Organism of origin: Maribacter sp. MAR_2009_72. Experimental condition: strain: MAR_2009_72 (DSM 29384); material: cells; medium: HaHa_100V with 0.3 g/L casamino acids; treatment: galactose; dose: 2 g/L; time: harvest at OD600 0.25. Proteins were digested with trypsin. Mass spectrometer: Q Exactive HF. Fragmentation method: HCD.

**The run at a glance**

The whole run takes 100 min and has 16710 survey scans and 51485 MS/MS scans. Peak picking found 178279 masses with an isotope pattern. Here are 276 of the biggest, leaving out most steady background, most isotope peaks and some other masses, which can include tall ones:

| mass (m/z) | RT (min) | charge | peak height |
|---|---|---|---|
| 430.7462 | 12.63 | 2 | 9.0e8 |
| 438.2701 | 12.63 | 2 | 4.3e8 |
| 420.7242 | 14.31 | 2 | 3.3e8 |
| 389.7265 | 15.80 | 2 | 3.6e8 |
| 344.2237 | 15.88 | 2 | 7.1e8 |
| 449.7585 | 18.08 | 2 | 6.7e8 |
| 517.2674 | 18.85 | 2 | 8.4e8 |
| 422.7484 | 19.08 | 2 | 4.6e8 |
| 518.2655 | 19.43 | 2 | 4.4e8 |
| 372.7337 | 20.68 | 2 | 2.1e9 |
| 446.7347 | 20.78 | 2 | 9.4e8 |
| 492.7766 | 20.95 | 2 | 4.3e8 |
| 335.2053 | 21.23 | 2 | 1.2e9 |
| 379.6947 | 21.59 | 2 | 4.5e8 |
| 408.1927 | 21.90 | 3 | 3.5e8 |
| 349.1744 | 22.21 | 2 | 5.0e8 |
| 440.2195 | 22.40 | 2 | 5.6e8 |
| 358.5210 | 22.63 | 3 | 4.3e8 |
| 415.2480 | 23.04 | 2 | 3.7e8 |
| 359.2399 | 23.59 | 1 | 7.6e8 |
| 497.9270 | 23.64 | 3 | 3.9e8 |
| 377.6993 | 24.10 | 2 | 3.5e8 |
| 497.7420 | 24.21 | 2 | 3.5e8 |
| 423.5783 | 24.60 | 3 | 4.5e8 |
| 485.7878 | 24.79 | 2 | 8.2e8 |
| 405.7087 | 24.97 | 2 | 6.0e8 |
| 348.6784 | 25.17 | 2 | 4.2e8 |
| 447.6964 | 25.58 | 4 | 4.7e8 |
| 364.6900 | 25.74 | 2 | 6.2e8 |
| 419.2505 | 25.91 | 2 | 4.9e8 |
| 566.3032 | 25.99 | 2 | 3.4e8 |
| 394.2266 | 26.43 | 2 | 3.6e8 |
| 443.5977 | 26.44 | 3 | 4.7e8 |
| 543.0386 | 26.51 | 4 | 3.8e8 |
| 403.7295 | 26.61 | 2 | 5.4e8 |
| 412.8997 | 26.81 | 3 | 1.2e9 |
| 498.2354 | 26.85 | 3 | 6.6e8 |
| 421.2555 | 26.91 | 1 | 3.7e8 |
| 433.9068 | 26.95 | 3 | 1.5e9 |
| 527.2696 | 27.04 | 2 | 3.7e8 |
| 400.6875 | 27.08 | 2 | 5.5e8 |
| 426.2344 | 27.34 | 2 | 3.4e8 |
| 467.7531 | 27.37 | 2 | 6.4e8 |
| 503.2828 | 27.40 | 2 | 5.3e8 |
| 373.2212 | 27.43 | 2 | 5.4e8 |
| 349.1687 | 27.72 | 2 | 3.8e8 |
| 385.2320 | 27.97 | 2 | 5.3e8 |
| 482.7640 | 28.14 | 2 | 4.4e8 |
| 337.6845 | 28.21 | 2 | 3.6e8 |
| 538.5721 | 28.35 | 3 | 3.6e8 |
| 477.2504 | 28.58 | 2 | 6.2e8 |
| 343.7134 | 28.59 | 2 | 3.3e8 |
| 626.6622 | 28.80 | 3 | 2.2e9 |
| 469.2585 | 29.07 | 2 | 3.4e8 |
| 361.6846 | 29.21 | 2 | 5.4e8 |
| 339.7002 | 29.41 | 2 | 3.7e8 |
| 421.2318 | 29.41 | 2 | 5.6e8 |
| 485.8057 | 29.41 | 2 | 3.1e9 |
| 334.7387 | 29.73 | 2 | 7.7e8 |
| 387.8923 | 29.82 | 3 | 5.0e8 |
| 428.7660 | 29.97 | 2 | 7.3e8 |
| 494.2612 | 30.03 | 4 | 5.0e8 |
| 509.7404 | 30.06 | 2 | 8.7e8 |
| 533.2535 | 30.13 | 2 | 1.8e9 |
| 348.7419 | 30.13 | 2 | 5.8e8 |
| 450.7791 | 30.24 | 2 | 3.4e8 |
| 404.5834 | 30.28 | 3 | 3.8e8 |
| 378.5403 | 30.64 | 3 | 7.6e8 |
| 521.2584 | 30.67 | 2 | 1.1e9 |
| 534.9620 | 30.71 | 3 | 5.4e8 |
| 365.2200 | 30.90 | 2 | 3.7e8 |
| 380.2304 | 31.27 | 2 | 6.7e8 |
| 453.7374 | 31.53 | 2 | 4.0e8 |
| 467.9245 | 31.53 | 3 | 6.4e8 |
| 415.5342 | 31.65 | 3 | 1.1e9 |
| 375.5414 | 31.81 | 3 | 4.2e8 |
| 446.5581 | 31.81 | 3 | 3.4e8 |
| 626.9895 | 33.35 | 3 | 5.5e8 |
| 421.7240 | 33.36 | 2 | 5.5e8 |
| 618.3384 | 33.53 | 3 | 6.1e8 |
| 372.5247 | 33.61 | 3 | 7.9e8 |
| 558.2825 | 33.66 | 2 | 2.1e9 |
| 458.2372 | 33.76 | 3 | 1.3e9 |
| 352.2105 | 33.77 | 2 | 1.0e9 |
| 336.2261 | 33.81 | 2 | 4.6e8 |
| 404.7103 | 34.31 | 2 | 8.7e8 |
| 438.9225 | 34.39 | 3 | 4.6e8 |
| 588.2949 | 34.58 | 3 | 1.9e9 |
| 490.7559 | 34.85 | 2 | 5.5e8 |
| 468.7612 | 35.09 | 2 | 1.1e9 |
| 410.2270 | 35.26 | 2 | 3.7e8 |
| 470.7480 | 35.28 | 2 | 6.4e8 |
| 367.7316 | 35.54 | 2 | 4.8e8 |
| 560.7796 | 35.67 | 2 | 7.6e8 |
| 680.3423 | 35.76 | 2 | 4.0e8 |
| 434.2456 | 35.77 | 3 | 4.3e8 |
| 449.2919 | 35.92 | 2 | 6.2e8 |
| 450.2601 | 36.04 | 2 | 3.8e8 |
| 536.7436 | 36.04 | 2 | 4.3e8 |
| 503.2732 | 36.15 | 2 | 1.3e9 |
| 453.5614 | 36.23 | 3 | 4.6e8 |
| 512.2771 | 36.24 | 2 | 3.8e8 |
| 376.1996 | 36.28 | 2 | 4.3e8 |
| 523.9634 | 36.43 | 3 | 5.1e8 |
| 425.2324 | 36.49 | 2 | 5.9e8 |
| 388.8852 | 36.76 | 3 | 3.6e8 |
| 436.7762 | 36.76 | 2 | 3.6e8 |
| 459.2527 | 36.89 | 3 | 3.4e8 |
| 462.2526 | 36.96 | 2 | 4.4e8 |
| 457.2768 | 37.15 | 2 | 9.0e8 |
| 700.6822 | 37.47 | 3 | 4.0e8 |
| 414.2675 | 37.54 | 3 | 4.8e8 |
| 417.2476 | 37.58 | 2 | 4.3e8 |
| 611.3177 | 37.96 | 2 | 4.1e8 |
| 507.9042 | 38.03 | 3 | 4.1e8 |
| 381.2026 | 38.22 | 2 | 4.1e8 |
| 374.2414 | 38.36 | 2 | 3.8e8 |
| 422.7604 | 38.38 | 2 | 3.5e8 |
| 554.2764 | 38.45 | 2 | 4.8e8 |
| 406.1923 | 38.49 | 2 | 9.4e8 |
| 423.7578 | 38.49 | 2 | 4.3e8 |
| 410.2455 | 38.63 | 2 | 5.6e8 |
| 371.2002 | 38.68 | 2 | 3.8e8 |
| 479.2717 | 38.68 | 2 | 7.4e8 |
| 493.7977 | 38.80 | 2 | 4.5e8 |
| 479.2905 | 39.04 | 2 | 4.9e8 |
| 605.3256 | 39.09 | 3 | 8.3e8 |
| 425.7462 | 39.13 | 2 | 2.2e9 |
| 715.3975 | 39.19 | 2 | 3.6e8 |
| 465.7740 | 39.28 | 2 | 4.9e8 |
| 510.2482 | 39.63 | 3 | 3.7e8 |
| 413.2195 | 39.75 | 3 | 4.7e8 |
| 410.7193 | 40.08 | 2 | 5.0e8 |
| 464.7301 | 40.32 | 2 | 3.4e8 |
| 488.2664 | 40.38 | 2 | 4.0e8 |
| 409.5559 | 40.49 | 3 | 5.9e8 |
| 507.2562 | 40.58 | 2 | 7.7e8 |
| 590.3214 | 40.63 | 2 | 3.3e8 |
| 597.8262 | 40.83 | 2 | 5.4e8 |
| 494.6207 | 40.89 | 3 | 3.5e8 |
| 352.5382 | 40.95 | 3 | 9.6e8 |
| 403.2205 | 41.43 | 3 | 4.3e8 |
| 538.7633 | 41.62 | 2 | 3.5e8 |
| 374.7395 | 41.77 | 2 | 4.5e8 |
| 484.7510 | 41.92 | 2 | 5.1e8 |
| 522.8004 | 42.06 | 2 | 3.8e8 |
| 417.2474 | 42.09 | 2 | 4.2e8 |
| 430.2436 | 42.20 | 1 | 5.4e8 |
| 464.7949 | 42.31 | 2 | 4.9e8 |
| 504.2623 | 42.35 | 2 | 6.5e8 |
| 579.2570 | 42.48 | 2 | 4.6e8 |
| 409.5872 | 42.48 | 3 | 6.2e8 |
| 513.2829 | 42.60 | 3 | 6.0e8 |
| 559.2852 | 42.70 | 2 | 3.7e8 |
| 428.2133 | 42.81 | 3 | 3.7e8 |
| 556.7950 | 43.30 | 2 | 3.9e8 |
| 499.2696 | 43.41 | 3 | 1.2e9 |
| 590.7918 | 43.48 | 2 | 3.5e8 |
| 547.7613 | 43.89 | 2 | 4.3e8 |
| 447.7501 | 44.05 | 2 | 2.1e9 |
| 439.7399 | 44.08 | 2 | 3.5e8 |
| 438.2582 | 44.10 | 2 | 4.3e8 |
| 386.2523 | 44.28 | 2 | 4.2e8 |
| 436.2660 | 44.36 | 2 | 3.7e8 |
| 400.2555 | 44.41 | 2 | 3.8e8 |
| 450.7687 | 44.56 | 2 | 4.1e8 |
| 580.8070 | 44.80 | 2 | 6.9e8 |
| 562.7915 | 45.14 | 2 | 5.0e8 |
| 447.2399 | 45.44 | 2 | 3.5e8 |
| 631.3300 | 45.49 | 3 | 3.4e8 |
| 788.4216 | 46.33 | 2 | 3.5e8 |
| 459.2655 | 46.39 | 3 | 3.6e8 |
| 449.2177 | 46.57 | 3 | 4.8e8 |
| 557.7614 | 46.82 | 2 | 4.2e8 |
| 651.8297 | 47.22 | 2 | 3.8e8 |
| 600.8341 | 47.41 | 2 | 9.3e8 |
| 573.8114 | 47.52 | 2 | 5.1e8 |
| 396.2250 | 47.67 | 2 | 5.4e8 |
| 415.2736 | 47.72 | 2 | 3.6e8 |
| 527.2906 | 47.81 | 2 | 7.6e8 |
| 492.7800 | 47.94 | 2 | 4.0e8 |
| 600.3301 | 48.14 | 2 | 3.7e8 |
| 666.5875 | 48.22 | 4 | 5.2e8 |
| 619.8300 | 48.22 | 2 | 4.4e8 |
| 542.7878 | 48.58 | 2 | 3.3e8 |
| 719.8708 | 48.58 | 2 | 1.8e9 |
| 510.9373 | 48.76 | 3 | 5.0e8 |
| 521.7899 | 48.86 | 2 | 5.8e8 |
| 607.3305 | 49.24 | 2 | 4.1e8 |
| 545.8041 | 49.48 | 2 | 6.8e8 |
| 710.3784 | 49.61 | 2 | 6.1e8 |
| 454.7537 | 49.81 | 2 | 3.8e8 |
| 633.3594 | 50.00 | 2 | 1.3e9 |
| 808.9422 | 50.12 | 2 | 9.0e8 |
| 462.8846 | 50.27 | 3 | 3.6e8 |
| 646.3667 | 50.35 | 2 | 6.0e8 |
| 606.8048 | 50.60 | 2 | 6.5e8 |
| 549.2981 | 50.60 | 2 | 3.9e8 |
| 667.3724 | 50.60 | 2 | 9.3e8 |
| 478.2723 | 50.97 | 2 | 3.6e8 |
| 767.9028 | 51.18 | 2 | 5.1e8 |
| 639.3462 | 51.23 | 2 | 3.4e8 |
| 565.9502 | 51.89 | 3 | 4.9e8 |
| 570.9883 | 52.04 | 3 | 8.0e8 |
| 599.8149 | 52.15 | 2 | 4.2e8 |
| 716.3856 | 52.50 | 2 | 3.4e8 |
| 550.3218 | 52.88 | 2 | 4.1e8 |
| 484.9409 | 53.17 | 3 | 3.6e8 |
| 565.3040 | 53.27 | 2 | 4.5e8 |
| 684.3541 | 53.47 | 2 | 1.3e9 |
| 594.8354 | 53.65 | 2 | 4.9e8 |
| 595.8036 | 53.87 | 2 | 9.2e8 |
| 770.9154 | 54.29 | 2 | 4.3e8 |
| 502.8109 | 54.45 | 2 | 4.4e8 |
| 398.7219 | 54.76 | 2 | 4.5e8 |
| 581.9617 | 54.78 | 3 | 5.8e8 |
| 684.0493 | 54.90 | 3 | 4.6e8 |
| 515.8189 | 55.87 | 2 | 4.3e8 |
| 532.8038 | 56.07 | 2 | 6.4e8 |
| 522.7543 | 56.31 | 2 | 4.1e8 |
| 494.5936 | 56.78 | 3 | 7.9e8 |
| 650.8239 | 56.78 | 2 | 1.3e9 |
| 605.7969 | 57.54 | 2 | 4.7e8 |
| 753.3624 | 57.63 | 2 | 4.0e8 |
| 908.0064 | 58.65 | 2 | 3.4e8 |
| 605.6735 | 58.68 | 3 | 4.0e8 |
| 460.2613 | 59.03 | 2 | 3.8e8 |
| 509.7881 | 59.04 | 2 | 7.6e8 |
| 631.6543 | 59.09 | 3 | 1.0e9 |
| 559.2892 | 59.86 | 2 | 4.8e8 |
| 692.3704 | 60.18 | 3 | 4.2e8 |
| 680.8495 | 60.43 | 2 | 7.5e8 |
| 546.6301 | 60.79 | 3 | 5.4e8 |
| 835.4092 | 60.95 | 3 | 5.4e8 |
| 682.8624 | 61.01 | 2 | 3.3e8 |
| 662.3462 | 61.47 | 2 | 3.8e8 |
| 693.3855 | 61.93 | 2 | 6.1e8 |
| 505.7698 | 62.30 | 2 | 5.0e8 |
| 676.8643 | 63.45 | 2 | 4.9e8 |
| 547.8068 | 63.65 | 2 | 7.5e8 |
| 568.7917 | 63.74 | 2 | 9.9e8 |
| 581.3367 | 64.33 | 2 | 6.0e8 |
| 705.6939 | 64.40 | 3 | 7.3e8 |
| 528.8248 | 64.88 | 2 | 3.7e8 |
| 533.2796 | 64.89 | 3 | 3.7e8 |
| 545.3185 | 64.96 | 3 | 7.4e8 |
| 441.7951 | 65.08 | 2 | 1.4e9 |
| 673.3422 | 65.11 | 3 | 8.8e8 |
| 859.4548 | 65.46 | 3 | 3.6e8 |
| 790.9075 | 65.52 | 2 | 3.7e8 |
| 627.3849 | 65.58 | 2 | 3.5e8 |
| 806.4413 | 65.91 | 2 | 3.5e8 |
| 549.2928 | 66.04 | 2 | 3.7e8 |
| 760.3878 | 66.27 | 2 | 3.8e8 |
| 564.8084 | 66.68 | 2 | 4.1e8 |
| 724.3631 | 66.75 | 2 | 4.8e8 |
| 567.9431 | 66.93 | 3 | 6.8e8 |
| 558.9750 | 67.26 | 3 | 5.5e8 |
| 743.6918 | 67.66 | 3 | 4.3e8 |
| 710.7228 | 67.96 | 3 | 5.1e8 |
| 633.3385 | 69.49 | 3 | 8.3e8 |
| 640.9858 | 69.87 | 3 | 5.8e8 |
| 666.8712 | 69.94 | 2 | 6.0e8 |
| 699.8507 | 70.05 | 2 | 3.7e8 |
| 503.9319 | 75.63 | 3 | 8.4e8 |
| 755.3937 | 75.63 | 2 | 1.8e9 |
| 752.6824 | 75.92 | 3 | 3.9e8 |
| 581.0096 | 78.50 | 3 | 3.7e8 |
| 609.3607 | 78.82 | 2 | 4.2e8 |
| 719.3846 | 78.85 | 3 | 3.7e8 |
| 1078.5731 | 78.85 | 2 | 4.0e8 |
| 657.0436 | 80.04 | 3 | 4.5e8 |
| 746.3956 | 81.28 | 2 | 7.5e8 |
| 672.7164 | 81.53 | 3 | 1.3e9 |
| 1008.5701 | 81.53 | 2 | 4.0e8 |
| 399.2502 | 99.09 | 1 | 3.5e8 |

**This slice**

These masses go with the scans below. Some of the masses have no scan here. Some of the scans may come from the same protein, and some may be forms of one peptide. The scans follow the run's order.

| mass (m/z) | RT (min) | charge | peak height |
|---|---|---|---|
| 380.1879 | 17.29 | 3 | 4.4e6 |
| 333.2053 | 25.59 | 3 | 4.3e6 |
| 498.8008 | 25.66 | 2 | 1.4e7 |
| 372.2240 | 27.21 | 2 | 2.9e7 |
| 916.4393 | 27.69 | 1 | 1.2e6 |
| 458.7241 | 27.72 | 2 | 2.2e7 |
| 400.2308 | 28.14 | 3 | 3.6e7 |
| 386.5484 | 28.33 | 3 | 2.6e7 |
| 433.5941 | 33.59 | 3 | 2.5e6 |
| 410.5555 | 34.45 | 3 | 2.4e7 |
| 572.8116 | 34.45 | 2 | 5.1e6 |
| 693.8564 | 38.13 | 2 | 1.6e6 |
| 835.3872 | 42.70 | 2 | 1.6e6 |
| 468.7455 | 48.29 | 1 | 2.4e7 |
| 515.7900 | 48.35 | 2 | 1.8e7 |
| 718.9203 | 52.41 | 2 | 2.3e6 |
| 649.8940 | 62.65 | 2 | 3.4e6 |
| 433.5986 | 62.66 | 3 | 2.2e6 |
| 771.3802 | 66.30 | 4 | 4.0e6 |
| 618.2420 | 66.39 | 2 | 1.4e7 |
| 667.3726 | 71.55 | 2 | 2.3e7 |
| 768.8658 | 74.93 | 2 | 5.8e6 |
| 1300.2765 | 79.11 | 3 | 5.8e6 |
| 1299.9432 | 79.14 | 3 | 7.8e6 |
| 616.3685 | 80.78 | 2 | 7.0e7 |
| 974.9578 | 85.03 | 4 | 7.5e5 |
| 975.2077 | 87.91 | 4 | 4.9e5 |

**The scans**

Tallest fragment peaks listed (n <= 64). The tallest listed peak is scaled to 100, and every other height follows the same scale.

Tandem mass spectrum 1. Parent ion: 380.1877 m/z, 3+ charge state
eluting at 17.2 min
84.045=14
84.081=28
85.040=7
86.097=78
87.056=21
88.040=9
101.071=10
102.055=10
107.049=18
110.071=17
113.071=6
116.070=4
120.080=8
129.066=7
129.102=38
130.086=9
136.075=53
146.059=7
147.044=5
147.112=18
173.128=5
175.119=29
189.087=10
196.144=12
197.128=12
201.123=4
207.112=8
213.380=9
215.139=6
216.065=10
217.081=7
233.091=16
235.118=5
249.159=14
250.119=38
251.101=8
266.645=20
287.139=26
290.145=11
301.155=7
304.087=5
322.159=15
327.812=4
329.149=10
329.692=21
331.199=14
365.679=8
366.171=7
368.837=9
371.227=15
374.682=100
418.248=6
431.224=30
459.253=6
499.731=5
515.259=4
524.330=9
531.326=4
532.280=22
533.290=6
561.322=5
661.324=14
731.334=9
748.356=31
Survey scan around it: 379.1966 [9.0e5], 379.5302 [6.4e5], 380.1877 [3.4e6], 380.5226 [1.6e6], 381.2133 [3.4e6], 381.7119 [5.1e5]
Candidate sequences:
1. NYLSENKDR - 0.70
2. NYISENKDR - 0.25
From: Acetylornithine deacetylase/Succinyl-diaminopimelate desuccinylase (SAMN05192540_1681, A0A1H4MM68, Maribacter dokdonensis)
Identified fragments (best match): 175.119 [y(1)], 290.145 [y(2)], 532.280 [y(4)], 266.645 [y(4)++], 661.324 [y(5)], 748.356 [y(6)], 374.682 [y(6)++], 431.224 [y(7)++], 515.259 [y(4)-NH3], 322.159 [y(5)-H2O++], 731.334 [y(6)-NH3], 365.679 [y(6)-H2O++], 366.171 [y(6)-NH3++], 87.056 [a(1)], 250.119 [a(2)], 173.128 [internal LS-CO], 189.087 [internal SE-CO], 201.123 [internal LS], 217.081 [internal SE], 84.045 [imm E-H2O], 84.081 [imm K-NH3], 86.097 [imm L/I], 88.040 [imm D], 102.055 [imm E], 136.075 [imm Y]

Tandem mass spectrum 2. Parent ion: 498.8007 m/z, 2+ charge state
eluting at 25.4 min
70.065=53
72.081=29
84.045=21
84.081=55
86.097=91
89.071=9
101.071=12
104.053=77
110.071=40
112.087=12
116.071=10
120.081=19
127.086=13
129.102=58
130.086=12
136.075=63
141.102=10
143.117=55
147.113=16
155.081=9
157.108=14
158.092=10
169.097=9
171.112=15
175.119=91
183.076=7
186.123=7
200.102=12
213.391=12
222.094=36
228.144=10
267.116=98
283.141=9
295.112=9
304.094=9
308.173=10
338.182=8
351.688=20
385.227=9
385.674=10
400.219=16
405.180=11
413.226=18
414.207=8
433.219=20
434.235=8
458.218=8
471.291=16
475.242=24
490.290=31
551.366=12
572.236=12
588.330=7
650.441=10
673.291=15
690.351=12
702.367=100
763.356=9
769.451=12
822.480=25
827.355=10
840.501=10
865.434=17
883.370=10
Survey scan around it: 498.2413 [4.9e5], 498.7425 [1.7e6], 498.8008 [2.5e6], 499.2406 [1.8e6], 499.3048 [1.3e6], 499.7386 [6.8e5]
Candidate sequences:
1. RAPLLVGDR - 0.99
Identified fragments: 175.119 [y(1)], 769.451 [y(7)], 385.227 [y(7)++], 840.501 [y(8)], 228.144 [b(2)], 551.366 [b(5)], 650.441 [b(6)], 822.480 [b(8)], 157.108 [y(1)-H2O], 158.092 [y(1)-NH3], 308.173 [b(3)-NH3], 490.290 [precursor-NH3++], 70.065 [imm P], 72.081 [imm V], 86.097 [imm L/I], 112.087 [imm R-NH3]

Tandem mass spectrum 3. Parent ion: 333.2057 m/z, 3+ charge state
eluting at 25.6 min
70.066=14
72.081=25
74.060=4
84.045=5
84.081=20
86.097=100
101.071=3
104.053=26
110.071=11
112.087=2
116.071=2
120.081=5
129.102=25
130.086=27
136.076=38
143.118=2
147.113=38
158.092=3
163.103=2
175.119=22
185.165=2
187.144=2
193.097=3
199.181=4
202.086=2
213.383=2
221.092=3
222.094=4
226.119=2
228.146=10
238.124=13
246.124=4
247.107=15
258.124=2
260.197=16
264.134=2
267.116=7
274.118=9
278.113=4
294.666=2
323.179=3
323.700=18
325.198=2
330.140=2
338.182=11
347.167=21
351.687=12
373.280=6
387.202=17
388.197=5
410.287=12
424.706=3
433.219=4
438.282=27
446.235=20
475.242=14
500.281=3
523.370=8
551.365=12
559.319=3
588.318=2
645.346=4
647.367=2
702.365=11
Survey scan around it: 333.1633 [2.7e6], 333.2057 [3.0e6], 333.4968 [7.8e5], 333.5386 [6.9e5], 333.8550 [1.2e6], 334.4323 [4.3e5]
Candidate sequences:
1. RAPLLVGDR isolated at M+1 - 0.99
Identified fragments: 175.119 [y(1)], 347.167 [y(3)], 446.235 [y(4)], 559.319 [y(5)], 228.146 [b(2)], 325.198 [b(3)], 163.103 [b(3)++], 438.282 [b(4)], 551.365 [b(5)], 158.092 [y(1)-NH3], 330.140 [y(3)-NH3], 410.287 [a(4)], 523.370 [a(5)], 70.066 [imm P], 72.081 [imm V], 86.097 [imm L/I], 112.087 [imm R-NH3]

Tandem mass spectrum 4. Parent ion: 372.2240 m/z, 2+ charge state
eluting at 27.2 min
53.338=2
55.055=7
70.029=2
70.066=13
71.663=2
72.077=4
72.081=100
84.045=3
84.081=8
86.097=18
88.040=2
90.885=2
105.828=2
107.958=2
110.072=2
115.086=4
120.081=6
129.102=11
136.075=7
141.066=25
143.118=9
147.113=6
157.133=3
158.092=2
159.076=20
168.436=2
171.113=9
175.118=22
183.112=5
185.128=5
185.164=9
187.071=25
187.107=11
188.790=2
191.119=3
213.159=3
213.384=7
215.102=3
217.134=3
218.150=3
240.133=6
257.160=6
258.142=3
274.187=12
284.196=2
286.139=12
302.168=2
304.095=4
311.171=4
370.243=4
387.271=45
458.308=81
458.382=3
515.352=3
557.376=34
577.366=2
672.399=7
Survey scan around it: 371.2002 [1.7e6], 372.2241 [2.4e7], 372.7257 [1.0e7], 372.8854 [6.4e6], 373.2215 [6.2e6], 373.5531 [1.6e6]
Candidate sequences:
1. ADVALVR - 0.99
Identified fragments: 175.118 [y(1)], 274.187 [y(2)], 387.271 [y(3)], 458.308 [y(4)], 557.376 [y(5)], 672.399 [y(6)], 187.071 [b(2)], 286.139 [b(3)], 158.092 [y(1)-NH3], 257.160 [y(2)-NH3], 370.243 [y(3)-NH3], 159.076 [a(2)], 258.142 [a(3)], 143.118 [internal VA-CO], 157.133 [internal AL-CO], 171.113 [internal VA], 185.128 [internal AL], 185.164 [internal LV-CO], 187.107 [internal DV-CO], 213.159 [internal LV], 215.102 [internal DV], 284.196 [internal VAL], 72.081 [imm V], 86.097 [imm L/I], 88.040 [imm D]

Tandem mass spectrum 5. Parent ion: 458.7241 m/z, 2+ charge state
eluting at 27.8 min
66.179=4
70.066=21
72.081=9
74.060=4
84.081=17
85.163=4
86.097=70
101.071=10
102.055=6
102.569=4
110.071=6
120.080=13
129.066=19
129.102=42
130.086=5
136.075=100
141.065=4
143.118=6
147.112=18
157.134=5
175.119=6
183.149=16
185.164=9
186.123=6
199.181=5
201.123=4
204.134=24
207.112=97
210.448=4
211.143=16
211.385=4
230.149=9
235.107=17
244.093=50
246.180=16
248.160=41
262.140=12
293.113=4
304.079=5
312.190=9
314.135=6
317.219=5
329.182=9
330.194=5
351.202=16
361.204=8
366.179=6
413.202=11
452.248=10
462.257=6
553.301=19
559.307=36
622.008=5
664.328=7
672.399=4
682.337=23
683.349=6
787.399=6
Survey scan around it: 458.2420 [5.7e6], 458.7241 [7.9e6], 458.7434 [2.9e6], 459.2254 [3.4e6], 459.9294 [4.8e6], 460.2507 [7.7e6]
Candidate sequences:
1. AYETTFGK - 0.99
From: Acetylornithine deacetylase/Succinyl-diaminopimelate desuccinylase (SAMN05192540_1681, A0A1H4MM68, Maribacter dokdonensis)
Identified fragments: 147.112 [y(1)], 204.134 [y(2)], 351.202 [y(3)], 452.248 [y(4)], 553.301 [y(5)], 682.337 [y(6)], 235.107 [b(2)], 129.102 [y(1)-H2O], 130.086 [y(1)-NH3], 186.123 [y(2)-H2O], 664.328 [y(6)-H2O], 207.112 [a(2)], 74.060 [imm T], 84.081 [imm K-NH3], 102.055 [imm E], 120.080 [imm F], 136.075 [imm Y]
Probably co-isolated: AGDLPTVDK (2+), giving 129.066 [b(2)], 244.093 [b(3)], 262.140 [y(2)], 361.204 [y(3)], 462.257 [y(4)], 559.307 [y(5)]

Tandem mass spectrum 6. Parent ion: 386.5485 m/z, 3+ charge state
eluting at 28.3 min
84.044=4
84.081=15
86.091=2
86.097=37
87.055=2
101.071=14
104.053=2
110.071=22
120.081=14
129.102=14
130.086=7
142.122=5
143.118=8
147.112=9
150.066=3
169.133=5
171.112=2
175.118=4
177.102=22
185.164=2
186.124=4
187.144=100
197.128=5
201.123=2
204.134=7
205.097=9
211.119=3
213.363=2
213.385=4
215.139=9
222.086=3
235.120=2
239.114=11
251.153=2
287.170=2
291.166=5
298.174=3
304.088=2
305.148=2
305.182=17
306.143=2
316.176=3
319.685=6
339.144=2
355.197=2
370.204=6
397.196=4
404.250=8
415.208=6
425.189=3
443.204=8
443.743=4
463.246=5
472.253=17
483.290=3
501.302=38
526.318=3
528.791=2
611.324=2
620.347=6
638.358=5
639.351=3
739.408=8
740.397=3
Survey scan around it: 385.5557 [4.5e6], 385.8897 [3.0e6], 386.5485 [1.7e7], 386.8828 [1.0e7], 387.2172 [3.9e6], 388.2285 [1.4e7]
Candidate sequences:
1. TLGFTHPVTGK - 0.99
Identified fragments: 147.112 [y(1)], 204.134 [y(2)], 305.182 [y(3)], 404.250 [y(4)], 501.302 [y(5)], 251.153 [y(5)++], 638.358 [y(6)], 319.685 [y(6)++], 739.408 [y(7)], 370.204 [y(7)++], 443.743 [y(8)++], 472.253 [y(9)++], 528.791 [y(10)++], 215.139 [b(2)], 129.102 [y(1)-H2O], 130.086 [y(1)-NH3], 186.124 [y(2)-H2O], 287.170 [y(3)-H2O], 483.290 [y(5)-H2O], 620.347 [y(6)-H2O], 463.246 [y(9)-H2O++], 197.128 [b(2)-H2O], 187.144 [a(2)], 143.118 [internal LG-CO], 171.112 [internal LG], 177.102 [internal GF-CO], 201.123 [internal VT], 205.097 [internal GF], 211.119 [internal TH-CO], 235.120 [internal HP], 239.114 [internal TH], 298.174 [internal PVT], 306.143 [internal GFT], 355.197 [internal PVTG], 443.204 [internal GFTH], 84.081 [imm K-NH3], 86.097 [imm L/I], 110.071 [imm H], 120.081 [imm F]

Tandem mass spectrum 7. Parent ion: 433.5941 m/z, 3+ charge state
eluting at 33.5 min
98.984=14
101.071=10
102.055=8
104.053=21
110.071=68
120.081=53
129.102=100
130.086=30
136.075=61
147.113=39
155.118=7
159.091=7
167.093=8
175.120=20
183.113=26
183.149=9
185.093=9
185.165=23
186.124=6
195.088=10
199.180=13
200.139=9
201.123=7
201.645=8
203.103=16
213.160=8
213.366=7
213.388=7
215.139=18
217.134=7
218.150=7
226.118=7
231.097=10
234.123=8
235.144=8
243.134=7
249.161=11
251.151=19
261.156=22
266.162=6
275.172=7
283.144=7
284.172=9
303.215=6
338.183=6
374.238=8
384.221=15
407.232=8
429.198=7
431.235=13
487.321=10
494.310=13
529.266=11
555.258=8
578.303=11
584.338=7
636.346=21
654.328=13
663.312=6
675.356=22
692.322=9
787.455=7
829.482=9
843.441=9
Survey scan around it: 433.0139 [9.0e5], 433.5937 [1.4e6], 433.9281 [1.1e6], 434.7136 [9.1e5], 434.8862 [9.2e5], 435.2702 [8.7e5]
Candidate sequences:
1. IEVKNEVLINK - 0.99
Identified fragments: 147.113 [y(1)], 261.156 [y(2)], 374.238 [y(3)], 487.321 [y(4)], 829.482 [y(7)], 243.134 [b(2)], 584.338 [b(5)], 129.102 [y(1)-H2O], 130.086 [y(1)-NH3], 215.139 [a(2)], 102.055 [imm E]

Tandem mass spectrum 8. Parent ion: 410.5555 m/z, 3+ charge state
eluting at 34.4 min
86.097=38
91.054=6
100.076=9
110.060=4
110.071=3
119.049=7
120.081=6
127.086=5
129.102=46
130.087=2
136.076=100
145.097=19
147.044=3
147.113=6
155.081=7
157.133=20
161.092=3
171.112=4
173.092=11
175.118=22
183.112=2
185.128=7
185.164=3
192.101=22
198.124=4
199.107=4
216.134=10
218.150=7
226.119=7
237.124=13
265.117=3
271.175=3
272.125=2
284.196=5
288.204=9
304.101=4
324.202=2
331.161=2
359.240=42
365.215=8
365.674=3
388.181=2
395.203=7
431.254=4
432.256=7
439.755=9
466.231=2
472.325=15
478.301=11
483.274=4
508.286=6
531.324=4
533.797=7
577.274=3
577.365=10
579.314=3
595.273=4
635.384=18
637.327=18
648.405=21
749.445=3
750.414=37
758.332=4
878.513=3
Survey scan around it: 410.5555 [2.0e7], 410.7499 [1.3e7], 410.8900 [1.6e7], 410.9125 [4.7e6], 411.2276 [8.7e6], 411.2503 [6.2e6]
Candidate sequences:
1. YTSKDYLAIR - 0.99
Identified fragments: 175.118 [y(1)], 288.204 [y(2)], 359.240 [y(3)], 472.325 [y(4)], 635.384 [y(5)], 750.414 [y(6)], 878.513 [y(7)], 439.755 [y(7)++], 483.274 [y(8)++], 533.797 [y(9)++], 265.117 [b(2)], 595.273 [b(5)], 758.332 [b(6)], 271.175 [y(2)-NH3], 237.124 [a(2)], 157.133 [internal LA-CO], 185.128 [internal LA], 198.124 [internal SK-H2O], 216.134 [internal SK], 331.161 [internal SKD], 86.097 [imm L/I], 136.076 [imm Y]

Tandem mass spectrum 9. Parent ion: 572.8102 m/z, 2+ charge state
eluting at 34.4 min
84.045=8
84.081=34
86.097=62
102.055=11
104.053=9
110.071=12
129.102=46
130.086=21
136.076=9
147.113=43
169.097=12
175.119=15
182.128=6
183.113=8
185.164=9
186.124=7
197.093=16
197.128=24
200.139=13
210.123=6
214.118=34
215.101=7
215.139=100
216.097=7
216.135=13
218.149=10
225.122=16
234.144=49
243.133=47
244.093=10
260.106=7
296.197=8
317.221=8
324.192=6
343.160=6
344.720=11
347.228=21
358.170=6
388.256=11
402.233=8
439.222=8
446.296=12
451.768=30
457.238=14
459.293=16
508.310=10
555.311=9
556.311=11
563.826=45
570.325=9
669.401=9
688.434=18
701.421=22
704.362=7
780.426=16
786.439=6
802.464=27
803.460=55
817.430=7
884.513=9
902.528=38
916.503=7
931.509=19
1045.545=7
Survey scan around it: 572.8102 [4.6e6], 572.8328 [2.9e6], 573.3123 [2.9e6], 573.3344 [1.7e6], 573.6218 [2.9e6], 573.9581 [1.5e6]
Candidate sequences:
1. VNETELAAVAK - 0.90
From: Nucleoid-associated protein CJ263_00235 (CJ263_00235, A0A223V003, Maribacter cobaltidurans)
Identified fragments: 147.113 [y(1)], 218.149 [y(2)], 317.221 [y(3)], 388.256 [y(4)], 459.293 [y(5)], 701.421 [y(7)], 802.464 [y(8)], 931.509 [y(9)], 1045.545 [y(10)], 214.118 [b(2)], 343.160 [b(3)], 129.102 [y(1)-H2O], 130.086 [y(1)-NH3], 200.139 [y(2)-H2O], 197.093 [b(2)-NH3], 186.124 [a(2)], 84.045 [imm E-H2O], 84.081 [imm K-NH3], 86.097 [imm L/I], 102.055 [imm E]

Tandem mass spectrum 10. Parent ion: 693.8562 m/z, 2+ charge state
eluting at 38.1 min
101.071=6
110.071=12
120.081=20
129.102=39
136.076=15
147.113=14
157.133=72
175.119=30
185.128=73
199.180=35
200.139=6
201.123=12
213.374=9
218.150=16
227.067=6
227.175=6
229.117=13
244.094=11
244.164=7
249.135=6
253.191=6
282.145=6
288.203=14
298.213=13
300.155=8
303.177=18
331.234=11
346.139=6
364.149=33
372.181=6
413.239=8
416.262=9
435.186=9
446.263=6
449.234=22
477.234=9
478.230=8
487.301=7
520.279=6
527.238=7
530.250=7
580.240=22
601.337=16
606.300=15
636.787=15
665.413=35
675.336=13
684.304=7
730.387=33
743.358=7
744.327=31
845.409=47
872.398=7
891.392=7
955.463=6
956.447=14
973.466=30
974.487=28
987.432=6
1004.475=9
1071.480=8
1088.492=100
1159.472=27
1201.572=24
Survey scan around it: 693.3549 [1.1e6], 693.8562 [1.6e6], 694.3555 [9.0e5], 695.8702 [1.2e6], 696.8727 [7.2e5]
Candidate sequences: none found
Seems to contain ions of: LIGDDEHGWTSR (2+), giving 175.119 [y(1)], 227.175 [b(2)], 606.300 [y(5)], 743.358 [y(6)], 872.398 [y(7)], 987.432 [y(8)], 1159.472 [y(10)]

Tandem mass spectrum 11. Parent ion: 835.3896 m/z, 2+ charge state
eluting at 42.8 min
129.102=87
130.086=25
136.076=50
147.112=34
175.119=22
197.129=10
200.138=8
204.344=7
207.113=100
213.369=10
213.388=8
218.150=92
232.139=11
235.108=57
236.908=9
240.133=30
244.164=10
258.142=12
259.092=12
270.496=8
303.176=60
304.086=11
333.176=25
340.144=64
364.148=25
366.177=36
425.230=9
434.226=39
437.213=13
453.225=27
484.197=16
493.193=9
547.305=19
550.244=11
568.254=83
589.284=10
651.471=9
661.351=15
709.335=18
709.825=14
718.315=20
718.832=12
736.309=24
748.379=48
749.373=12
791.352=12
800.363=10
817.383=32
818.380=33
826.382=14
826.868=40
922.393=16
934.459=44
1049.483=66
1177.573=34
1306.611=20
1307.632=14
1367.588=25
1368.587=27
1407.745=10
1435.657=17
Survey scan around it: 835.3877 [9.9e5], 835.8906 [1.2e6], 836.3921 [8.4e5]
Candidate sequences:
1. AYEEKDWSNLTDAK - 0.99
Identified fragments: 147.112 [y(1)], 218.150 [y(2)], 333.176 [y(3)], 434.226 [y(4)], 547.305 [y(5)], 661.351 [y(6)], 748.379 [y(7)], 934.459 [y(8)], 1049.483 [y(9)], 1177.573 [y(10)], 589.284 [y(10)++], 1306.611 [y(11)], 1435.657 [y(12)], 235.108 [b(2)], 364.148 [b(3)], 493.193 [b(4)], 736.309 [b(6)], 922.393 [b(7)], 129.102 [y(1)-H2O], 130.086 [y(1)-NH3], 200.138 [y(2)-H2O], 366.177 [y(7)-NH3++], 709.335 [y(12)-H2O++], 709.825 [y(12)-NH3++], 791.352 [y(13)-NH3++], 718.315 [b(6)-H2O], 207.113 [a(2)], 826.382 [precursor-H2O++], 826.868 [precursor-NH3++], 240.133 [internal EK-H2O], 258.142 [internal EK], 259.092 [internal EE], 136.076 [imm Y]

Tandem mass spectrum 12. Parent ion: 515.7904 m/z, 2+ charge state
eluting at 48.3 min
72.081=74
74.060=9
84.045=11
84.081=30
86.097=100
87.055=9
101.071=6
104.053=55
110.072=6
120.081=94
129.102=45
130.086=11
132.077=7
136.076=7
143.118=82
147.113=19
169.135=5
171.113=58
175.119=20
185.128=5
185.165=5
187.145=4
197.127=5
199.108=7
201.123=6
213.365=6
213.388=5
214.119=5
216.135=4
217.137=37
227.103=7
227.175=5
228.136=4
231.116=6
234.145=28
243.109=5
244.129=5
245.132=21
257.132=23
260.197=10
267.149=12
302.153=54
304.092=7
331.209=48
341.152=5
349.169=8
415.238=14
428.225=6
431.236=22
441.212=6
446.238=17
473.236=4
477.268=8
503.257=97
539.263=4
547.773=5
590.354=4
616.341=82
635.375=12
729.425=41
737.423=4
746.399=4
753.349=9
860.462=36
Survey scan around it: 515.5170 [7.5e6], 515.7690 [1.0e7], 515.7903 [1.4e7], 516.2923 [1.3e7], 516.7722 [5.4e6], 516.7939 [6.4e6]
Candidate sequences:
1. AVMLIGN[Deamidated]GVR - 0.99
Identified fragments: 175.119 [y(1)], 331.209 [y(3)], 446.238 [y(4)], 503.257 [y(5)], 616.341 [y(6)], 729.425 [y(7)], 860.462 [y(8)], 171.113 [b(2)], 302.153 [b(3)], 415.238 [b(4)], 428.225 [y(4)-H2O], 143.118 [a(2)], 217.137 [internal ML-CO], 227.175 [internal LI], 231.116 [internal VM], 245.132 [internal ML], 72.081 [imm V], 86.097 [imm L/I], 104.053 [imm M]

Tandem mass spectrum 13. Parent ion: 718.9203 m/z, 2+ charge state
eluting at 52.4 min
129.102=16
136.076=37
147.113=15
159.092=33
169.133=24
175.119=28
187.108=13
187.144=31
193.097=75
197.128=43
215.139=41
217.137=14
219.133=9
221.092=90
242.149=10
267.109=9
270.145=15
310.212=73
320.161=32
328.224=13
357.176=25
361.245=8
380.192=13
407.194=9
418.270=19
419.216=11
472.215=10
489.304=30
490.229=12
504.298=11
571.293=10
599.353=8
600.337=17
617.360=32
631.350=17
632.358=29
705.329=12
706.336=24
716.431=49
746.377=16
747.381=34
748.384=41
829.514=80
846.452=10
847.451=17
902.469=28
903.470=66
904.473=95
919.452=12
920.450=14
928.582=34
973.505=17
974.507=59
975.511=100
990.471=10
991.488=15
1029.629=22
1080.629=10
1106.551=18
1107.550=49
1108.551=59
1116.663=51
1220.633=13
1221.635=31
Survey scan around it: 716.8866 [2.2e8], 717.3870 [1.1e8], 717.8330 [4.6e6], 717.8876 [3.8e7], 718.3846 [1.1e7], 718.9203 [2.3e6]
Candidate sequences:
1. GYVSTVLVQAGTLK isolated at M+1 - 0.90
Identified fragments: 147.113 [y(1)], 361.245 [y(3)], 418.270 [y(4)], 489.304 [y(5)], 617.360 [y(6)], 716.431 [y(7)], 829.514 [y(8)], 928.582 [y(9)], 1029.629 [y(10)], 1116.663 [y(11)], 221.092 [b(2)], 320.161 [b(3)], 407.194 [b(4)], 129.102 [y(1)-H2O], 599.353 [y(6)-H2O], 600.337 [y(6)-NH3], 490.229 [b(5)-H2O], 193.097 [a(2)], 136.076 [imm Y]

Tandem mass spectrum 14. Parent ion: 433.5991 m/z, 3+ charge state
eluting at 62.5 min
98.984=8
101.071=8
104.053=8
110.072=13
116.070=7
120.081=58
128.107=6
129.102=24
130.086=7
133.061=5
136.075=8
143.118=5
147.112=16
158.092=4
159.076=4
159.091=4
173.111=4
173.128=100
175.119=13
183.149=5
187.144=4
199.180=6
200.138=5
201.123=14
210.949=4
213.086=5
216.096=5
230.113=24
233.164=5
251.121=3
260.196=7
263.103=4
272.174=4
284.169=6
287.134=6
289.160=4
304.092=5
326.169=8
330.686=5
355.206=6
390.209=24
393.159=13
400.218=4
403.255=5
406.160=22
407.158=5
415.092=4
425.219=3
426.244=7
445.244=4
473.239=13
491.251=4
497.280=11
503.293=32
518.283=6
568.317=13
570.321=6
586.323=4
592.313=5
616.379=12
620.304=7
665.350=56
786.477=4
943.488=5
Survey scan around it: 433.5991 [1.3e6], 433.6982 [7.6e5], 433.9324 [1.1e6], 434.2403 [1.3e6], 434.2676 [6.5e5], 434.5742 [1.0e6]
Candidate sequences:
1. ASQILGIILTNR - 0.99
Identified fragments: 175.119 [y(1)], 289.160 [y(2)], 390.209 [y(3)], 503.293 [y(4)], 616.379 [y(5)], 786.477 [y(7)], 159.076 [b(2)], 287.134 [b(3)], 400.218 [b(4)], 570.321 [b(6)], 158.092 [y(1)-NH3], 101.071 [imm Q]
Probably co-isolated: FPIDFLAAAAHK (3+), giving 147.112 [y(1)], 284.169 [y(2)], 355.206 [y(3)], 426.244 [y(4)], 473.239 [b(4)], 497.280 [y(5)], 568.317 [y(6)], 620.304 [b(5)]

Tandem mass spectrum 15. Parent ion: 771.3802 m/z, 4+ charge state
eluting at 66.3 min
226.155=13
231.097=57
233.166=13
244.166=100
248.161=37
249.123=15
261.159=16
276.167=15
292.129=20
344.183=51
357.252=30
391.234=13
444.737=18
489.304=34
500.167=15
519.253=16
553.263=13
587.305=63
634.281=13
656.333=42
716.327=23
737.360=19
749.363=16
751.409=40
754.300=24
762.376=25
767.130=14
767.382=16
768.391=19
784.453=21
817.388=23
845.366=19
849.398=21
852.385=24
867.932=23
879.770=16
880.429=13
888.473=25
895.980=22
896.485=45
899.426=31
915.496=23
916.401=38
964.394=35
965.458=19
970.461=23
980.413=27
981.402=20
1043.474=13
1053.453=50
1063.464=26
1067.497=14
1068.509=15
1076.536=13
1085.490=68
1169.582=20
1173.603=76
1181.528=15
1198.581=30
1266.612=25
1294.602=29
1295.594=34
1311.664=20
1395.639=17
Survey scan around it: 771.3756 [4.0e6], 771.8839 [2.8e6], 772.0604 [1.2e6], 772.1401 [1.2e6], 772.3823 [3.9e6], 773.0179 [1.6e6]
Candidate sequences: no reliable match

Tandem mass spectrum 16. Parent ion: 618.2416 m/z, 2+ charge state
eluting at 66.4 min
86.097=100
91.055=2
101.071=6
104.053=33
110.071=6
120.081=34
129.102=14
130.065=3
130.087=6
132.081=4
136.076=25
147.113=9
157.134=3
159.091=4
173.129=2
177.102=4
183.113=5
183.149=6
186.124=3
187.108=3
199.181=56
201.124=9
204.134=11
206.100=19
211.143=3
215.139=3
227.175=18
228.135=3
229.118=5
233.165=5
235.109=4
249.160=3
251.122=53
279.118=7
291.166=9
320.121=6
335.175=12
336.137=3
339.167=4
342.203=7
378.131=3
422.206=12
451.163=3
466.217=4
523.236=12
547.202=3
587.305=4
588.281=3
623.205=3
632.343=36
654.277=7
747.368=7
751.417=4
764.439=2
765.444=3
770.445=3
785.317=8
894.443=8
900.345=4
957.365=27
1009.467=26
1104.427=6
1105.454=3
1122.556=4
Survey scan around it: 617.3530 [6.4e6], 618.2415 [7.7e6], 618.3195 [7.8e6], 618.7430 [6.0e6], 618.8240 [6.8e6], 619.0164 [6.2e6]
Candidate sequences:
1. MFGDMMGMMGK - 0.99
From: Nucleoid-associated protein CJ263_00235 (CJ263_00235, A0A223V003, Maribacter cobaltidurans)
Identified fragments: 147.113 [y(1)], 204.134 [y(2)], 335.175 [y(3)], 466.217 [y(4)], 523.236 [y(5)], 654.277 [y(6)], 785.317 [y(7)], 900.345 [y(8)], 957.365 [y(9)], 1104.427 [y(10)], 279.118 [b(2)], 336.137 [b(3)], 451.163 [b(4)], 129.102 [y(1)-H2O], 130.087 [y(1)-NH3], 186.124 [y(2)-H2O], 187.108 [y(2)-NH3], 251.122 [a(2)], 104.053 [imm M], 120.081 [imm F]
Probably co-isolated: LLDFDPIMSGK (2+), giving 227.175 [b(2)], 291.166 [y(3)], 342.203 [b(3)], 422.206 [y(4)], 632.343 [y(6)], 747.368 [y(7)], 894.443 [y(8)], 1009.467 [y(9)], 1122.556 [y(10)]

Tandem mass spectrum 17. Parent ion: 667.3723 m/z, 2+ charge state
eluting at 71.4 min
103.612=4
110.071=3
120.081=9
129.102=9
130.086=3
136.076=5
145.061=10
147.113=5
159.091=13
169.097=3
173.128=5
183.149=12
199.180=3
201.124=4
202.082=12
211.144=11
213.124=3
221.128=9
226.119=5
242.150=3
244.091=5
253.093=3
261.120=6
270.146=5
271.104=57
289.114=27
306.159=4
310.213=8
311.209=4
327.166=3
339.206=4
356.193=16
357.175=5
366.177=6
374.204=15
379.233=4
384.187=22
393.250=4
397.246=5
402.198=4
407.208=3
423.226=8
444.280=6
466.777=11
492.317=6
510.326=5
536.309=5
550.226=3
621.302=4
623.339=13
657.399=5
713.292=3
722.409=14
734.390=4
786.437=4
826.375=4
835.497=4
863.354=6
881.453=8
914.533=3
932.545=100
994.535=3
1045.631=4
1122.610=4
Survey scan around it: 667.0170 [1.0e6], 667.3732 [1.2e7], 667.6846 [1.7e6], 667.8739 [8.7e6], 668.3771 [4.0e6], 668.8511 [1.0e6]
Candidate sequences:
1. SGGSIPIVSLFEK - 0.99
From: Acetylornithine deacetylase/Succinyl-diaminopimelate desuccinylase (SAMN05192540_1681, A0A1H4MM68, Maribacter dokdonensis)
Identified fragments: 147.113 [y(1)], 423.226 [y(3)], 536.309 [y(4)], 623.339 [y(5)], 722.409 [y(6)], 835.497 [y(7)], 932.545 [y(8)], 466.777 [y(8)++], 1045.631 [y(9)], 145.061 [b(2)], 202.082 [b(3)], 289.114 [b(4)], 402.198 [b(5)], 129.102 [y(1)-H2O], 130.086 [y(1)-NH3], 914.533 [y(8)-H2O], 271.104 [b(4)-H2O], 384.187 [b(5)-H2O], 261.120 [a(4)], 374.204 [a(5)], 173.128 [internal SI-CO], 183.149 [internal IP-CO], 201.124 [internal SI], 211.144 [internal IP], 310.213 [internal PIV], 397.246 [internal PIVS], 510.326 [internal PIVSL], 657.399 [internal PIVSLF], 120.081 [imm F]

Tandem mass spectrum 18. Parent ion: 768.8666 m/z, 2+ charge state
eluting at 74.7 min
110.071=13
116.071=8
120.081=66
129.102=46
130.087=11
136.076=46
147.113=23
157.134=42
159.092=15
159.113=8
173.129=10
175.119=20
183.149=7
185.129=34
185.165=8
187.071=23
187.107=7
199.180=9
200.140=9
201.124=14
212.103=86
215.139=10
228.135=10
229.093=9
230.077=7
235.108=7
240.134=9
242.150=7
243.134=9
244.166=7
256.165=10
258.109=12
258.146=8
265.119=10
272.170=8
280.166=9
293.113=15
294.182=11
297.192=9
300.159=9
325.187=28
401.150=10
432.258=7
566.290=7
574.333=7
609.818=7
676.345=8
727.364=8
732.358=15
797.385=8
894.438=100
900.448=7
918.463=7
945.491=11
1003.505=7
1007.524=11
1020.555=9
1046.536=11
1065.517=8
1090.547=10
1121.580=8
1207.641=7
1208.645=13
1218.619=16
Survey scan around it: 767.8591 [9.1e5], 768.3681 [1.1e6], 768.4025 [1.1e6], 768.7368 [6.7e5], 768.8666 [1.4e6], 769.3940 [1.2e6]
Candidate sequences:
1. EGMPNIPGMDSLFK isolated at M+1 - 0.99
From: Nucleoid-associated protein CJ263_00235 (CJ263_00235, A0A223V003, Maribacter cobaltidurans)
Identified fragments: 147.113 [y(1)], 294.182 [y(2)], 797.385 [y(7)], 894.438 [y(8)], 1007.524 [y(9)], 1218.619 [y(11)], 609.818 [y(11)++], 187.071 [b(2)], 129.102 [y(1)-H2O], 130.087 [y(1)-NH3], 325.187 [internal PNI], 401.150 [internal PGMD], 120.081 [imm F]

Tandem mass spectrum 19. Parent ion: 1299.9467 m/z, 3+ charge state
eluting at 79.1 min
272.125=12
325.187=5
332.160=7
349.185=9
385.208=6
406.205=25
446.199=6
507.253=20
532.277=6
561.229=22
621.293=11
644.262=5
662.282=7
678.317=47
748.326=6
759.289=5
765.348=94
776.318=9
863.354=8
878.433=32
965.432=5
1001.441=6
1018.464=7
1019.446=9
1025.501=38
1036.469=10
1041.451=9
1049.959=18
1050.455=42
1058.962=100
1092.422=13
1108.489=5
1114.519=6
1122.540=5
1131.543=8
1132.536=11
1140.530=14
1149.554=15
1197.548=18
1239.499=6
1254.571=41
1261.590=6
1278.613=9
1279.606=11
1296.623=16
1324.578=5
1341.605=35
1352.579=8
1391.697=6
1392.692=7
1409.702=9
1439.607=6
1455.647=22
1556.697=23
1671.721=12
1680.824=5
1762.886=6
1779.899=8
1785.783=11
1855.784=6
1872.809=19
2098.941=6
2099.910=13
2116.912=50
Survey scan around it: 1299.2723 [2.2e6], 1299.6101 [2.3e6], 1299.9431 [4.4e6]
Candidate sequences:
1. GLSSFSGSNQALFIVDGVPFSNDTNSGGDFLSGNTGSSR isolated at M+2 - 0.99
Identified fragments: 349.185 [y(3)], 406.205 [y(4)], 507.253 [y(5)], 621.293 [y(6)], 678.317 [y(7)], 765.348 [y(8)], 878.433 [y(9)], 1025.501 [y(10)], 1140.530 [y(11)], 1197.548 [y(12)], 1254.571 [y(13)], 1341.605 [y(14)], 1455.647 [y(15)], 1556.697 [y(16)], 1671.721 [y(17)], 1872.809 [y(19)], 2116.912 [y(21)], 1058.962 [y(21)++], 1108.489 [y(22)++], 965.432 [b(10)], 1036.469 [b(11)], 1149.554 [b(12)], 1296.623 [b(13)], 1409.702 [b(14)], 1680.824 [b(17)], 1779.899 [b(18)], 332.160 [y(3)-NH3], 748.326 [y(8)-NH3], 1324.578 [y(14)-NH3], 1855.784 [y(19)-NH3], 1049.959 [y(21)-H2O++], 1050.455 [y(21)-NH3++], 1018.464 [b(11)-H2O], 1019.446 [b(11)-NH3], 1131.543 [b(12)-H2O], 1132.536 [b(12)-NH3], 1278.613 [b(13)-H2O], 1279.606 [b(13)-NH3], 1391.697 [b(14)-H2O], 1392.692 [b(14)-NH3], 272.125 [internal VDG], 385.208 [internal IVDG], 561.229 [internal PFSND], 662.282 [internal PFSNDT]

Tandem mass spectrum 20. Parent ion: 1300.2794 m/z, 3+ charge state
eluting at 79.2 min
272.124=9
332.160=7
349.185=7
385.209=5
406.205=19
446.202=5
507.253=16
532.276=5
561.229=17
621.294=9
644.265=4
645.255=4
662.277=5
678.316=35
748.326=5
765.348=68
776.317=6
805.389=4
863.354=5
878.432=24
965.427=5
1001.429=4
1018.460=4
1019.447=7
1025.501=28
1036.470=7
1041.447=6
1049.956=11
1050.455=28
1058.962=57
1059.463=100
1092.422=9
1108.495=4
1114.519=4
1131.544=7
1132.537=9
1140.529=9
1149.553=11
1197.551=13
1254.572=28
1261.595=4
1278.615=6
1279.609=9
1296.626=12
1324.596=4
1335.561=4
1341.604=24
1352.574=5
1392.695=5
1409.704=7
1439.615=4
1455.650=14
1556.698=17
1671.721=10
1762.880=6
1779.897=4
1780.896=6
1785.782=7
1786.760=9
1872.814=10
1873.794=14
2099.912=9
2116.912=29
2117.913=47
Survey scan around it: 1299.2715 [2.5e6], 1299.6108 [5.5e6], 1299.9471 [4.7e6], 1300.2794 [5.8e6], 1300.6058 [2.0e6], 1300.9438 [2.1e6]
Candidate sequences:
1. GLSSFSGSNQALFIVDGVPFSNDTNSGGDFLSGNTGSSR isolated at M+3 - 0.99
Identified fragments: 349.185 [y(3)], 406.205 [y(4)], 507.253 [y(5)], 621.294 [y(6)], 678.316 [y(7)], 765.348 [y(8)], 878.432 [y(9)], 1025.501 [y(10)], 1140.529 [y(11)], 1197.551 [y(12)], 1254.572 [y(13)], 1341.604 [y(14)], 1455.650 [y(15)], 1556.698 [y(16)], 1671.721 [y(17)], 1872.814 [y(19)], 2116.912 [y(21)], 1058.962 [y(21)++], 1108.495 [y(22)++], 965.427 [b(10)], 1036.470 [b(11)], 1149.553 [b(12)], 1296.626 [b(13)], 1409.704 [b(14)], 1779.897 [b(18)], 332.160 [y(3)-NH3], 748.326 [y(8)-NH3], 1001.429 [y(20)-H2O++], 1049.956 [y(21)-H2O++], 1050.455 [y(21)-NH3++], 1018.460 [b(11)-H2O], 1019.447 [b(11)-NH3], 1131.544 [b(12)-H2O], 1132.537 [b(12)-NH3], 1278.615 [b(13)-H2O], 1762.880 [b(18)-NH3], 272.124 [internal VDG], 385.209 [internal IVDG], 446.202 [internal PFSN], 561.229 [internal PFSND], 662.277 [internal PFSNDT], 1059.463 [y(21)++ iso1], 1279.609 [b(13)-H2O iso1], 1780.896 [b(18) iso1], 2117.913 [y(21) iso1]

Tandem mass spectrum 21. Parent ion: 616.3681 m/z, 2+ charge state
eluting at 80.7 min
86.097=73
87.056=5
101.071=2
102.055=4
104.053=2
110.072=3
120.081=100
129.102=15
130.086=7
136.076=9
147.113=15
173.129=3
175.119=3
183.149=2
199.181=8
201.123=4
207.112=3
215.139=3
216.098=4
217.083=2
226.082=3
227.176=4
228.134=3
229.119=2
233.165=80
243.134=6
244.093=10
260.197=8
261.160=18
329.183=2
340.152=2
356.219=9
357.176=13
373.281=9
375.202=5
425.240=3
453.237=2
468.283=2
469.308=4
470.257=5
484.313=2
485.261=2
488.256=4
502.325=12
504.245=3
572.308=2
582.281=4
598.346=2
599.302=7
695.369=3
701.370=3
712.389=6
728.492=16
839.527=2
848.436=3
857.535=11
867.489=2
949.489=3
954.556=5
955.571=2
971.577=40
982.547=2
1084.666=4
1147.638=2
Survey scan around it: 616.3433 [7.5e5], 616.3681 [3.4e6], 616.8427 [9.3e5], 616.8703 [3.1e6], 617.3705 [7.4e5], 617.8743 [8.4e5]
Candidate sequences:
1. FLNELIELLK - 0.70
2. FLNEIIELLK - 0.25
From: Acetylornithine deacetylase/Succinyl-diaminopimelate desuccinylase (SAMN05192540_1681, A0A1H4MM68, Maribacter dokdonensis)
Identified fragments (best match): 147.113 [y(1)], 260.197 [y(2)], 373.281 [y(3)], 502.325 [y(4)], 728.492 [y(6)], 857.535 [y(7)], 971.577 [y(8)], 1084.666 [y(9)], 261.160 [b(2)], 375.202 [b(3)], 504.245 [b(4)], 129.102 [y(1)-H2O], 130.086 [y(1)-NH3], 484.313 [y(4)-H2O], 839.527 [y(7)-H2O], 954.556 [y(8)-NH3], 233.165 [a(2)], 199.181 [internal LI-CO], 215.139 [internal EL-CO], 216.098 [internal NE-CO], 226.082 [internal NE-H2O], 227.176 [internal LI], 228.134 [internal LN], 243.134 [internal EL], 244.093 [internal NE], 356.219 [internal ELI], 357.176 [internal LNE], 485.261 [internal ELIE], 86.097 [imm L/I], 87.056 [imm N], 102.055 [imm E], 120.081 [imm F]

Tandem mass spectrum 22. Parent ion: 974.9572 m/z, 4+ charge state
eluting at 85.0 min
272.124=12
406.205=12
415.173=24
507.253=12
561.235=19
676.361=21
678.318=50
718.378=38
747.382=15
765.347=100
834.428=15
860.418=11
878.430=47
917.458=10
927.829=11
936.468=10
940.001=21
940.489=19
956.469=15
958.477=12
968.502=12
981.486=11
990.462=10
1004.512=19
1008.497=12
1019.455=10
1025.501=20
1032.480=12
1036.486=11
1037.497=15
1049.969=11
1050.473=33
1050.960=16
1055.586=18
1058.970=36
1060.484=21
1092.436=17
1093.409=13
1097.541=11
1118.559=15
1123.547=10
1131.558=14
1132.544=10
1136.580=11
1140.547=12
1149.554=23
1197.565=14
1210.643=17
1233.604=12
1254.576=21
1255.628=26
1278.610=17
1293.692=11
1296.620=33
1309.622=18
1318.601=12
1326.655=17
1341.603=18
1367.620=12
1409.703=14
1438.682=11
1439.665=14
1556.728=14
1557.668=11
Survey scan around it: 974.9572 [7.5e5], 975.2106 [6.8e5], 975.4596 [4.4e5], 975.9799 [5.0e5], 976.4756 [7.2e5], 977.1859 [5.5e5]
Candidate sequences:
1. GLSSFSGSNQALFIVDGVPFSNDTNSGGDFLSGNTGSSR isolated at M+1 - 0.90
Identified fragments: 406.205 [y(4)], 507.253 [y(5)], 678.318 [y(7)], 765.347 [y(8)], 878.430 [y(9)], 1025.501 [y(10)], 1140.547 [y(11)], 1197.565 [y(12)], 1254.576 [y(13)], 1341.603 [y(14)], 1058.970 [y(21)++], 1036.486 [b(11)], 1149.554 [b(12)], 1296.620 [b(13)], 1409.703 [b(14)], 860.418 [y(9)-H2O], 1049.969 [y(21)-H2O++], 1019.455 [b(11)-NH3], 1131.558 [b(12)-H2O], 1132.544 [b(12)-NH3], 1278.610 [b(13)-H2O], 272.124 [internal VDG], 561.235 [internal PFSND], 1037.497 [b(11) iso1], 1050.473 [y(21)-H2O++ iso1]

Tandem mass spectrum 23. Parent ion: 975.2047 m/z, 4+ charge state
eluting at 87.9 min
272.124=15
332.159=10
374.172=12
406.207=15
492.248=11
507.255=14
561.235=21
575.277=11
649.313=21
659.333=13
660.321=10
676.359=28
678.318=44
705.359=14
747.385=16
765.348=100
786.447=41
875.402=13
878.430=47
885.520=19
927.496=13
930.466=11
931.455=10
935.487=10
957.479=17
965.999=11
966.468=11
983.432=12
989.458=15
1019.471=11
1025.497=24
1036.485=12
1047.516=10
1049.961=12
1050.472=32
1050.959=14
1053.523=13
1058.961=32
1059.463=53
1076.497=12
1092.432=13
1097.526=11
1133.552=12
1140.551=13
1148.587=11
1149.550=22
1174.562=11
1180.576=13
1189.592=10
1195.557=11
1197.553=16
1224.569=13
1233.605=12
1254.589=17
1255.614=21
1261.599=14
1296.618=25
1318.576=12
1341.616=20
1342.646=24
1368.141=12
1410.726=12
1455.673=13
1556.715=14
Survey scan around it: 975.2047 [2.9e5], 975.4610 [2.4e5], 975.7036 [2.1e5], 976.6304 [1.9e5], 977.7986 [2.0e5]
Candidate sequences:
1. GLSSFSGSNQALFIVDGVPFSN[Deamidated]DTNSGGDFLSGNTGSSR isolated at M+1 - 0.50
2. GLSSFSGSNQALFIVDGVPFSNDTNSGGDFLSGNTGSSR isolated at M+2 - 0.20
3. GLSSFSGSNQALFIVDGVPFSNDTN[Deamidated]SGGDFLSGNTGSSR isolated at M+1 - 0.20
Identified fragments (best match): 406.207 [y(4)], 507.255 [y(5)], 678.318 [y(7)], 765.348 [y(8)], 878.430 [y(9)], 1025.497 [y(10)], 1140.551 [y(11)], 1197.553 [y(12)], 1254.589 [y(13)], 1341.616 [y(14)], 1455.673 [y(15)], 1556.715 [y(16)], 1059.463 [y(21)++], 492.248 [b(5)], 1036.485 [b(11)], 1149.550 [b(12)], 1296.618 [b(13)], 332.159 [y(3)-NH3], 660.321 [y(7)-H2O], 374.172 [y(8)-H2O++], 1050.472 [y(21)-H2O++], 1050.959 [y(21)-NH3++], 272.124 [internal VDG]

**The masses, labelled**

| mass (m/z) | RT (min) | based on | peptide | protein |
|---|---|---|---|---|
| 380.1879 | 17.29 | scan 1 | NYLSENKDR (I or L uncertain) | Acetylornithine deacetylase/Succinyl-diaminopimelate desuccinylase (A0A1H4MM68) |
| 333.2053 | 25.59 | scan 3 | RAPLLVGDR isolated at M+1 | - |
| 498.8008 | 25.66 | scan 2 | RAPLLVGDR | - |
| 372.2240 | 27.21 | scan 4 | ADVALVR | - |
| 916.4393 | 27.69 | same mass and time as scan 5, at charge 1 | AYETTFGK | Acetylornithine deacetylase/Succinyl-diaminopimelate desuccinylase (A0A1H4MM68) |
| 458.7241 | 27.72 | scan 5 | AYETTFGK | Acetylornithine deacetylase/Succinyl-diaminopimelate desuccinylase (A0A1H4MM68) |
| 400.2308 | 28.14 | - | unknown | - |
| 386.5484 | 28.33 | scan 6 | TLGFTHPVTGK | - |
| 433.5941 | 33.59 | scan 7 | IEVKNEVLINK | - |
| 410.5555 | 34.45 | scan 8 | YTSKDYLAIR | - |
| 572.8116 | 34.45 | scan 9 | VNETELAAVAK | Nucleoid-associated protein CJ263_00235 (A0A223V003) |
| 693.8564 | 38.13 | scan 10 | unknown | - |
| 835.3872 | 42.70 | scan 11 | AYEEKDWSNLTDAK | - |
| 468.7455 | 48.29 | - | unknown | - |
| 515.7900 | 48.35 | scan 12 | AVMLIGN[Deamidated]GVR | - |
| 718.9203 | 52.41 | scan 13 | GYVSTVLVQAGTLK isolated at M+1 | - |
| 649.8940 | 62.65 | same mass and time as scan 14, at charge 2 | ASQILGIILTNR | - |
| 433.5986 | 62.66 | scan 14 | ASQILGIILTNR | - |
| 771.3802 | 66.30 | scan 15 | unknown | - |
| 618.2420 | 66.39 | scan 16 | MFGDMMGMMGK | Nucleoid-associated protein CJ263_00235 (A0A223V003) |
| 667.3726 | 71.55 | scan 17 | SGGSIPIVSLFEK | Acetylornithine deacetylase/Succinyl-diaminopimelate desuccinylase (A0A1H4MM68) |
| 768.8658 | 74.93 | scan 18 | EGMPNIPGMDSLFK isolated at M+1 | Nucleoid-associated protein CJ263_00235 (A0A223V003) |
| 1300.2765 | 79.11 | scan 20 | GLSSFSGSNQALFIVDGVPFSNDTNSGGDFLSGNTGSSR isolated at M+3 | - |
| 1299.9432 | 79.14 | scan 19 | GLSSFSGSNQALFIVDGVPFSNDTNSGGDFLSGNTGSSR isolated at M+2 | - |
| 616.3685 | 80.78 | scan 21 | FLNELIELLK (I or L uncertain) | Acetylornithine deacetylase/Succinyl-diaminopimelate desuccinylase (A0A1H4MM68) |
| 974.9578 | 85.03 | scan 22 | GLSSFSGSNQALFIVDGVPFSNDTNSGGDFLSGNTGSSR isolated at M+1 | - |
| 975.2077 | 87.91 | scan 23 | GLSSFSGSNQALFIVDGVPFSN[Deamidated]DTNSGGDFLSGNTGSSR isolated at M+1 (uncertain) | - |

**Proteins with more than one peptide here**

- Scans 1, 5, 17 and 21: 4 peptides of Acetylornithine deacetylase/Succinyl-diaminopimelate desuccinylase (SAMN05192540_1681, A0A1H4MM68, Maribacter dokdonensis). These scans cover residues 6-24, 387-394 and 401-413 of its 463 residues.
- Scans 9, 16 and 18: 3 peptides of Nucleoid-associated protein CJ263_00235 (CJ263_00235, A0A223V003, Maribacter cobaltidurans). These scans cover residues 1-11 and 84-108 of its 108 residues.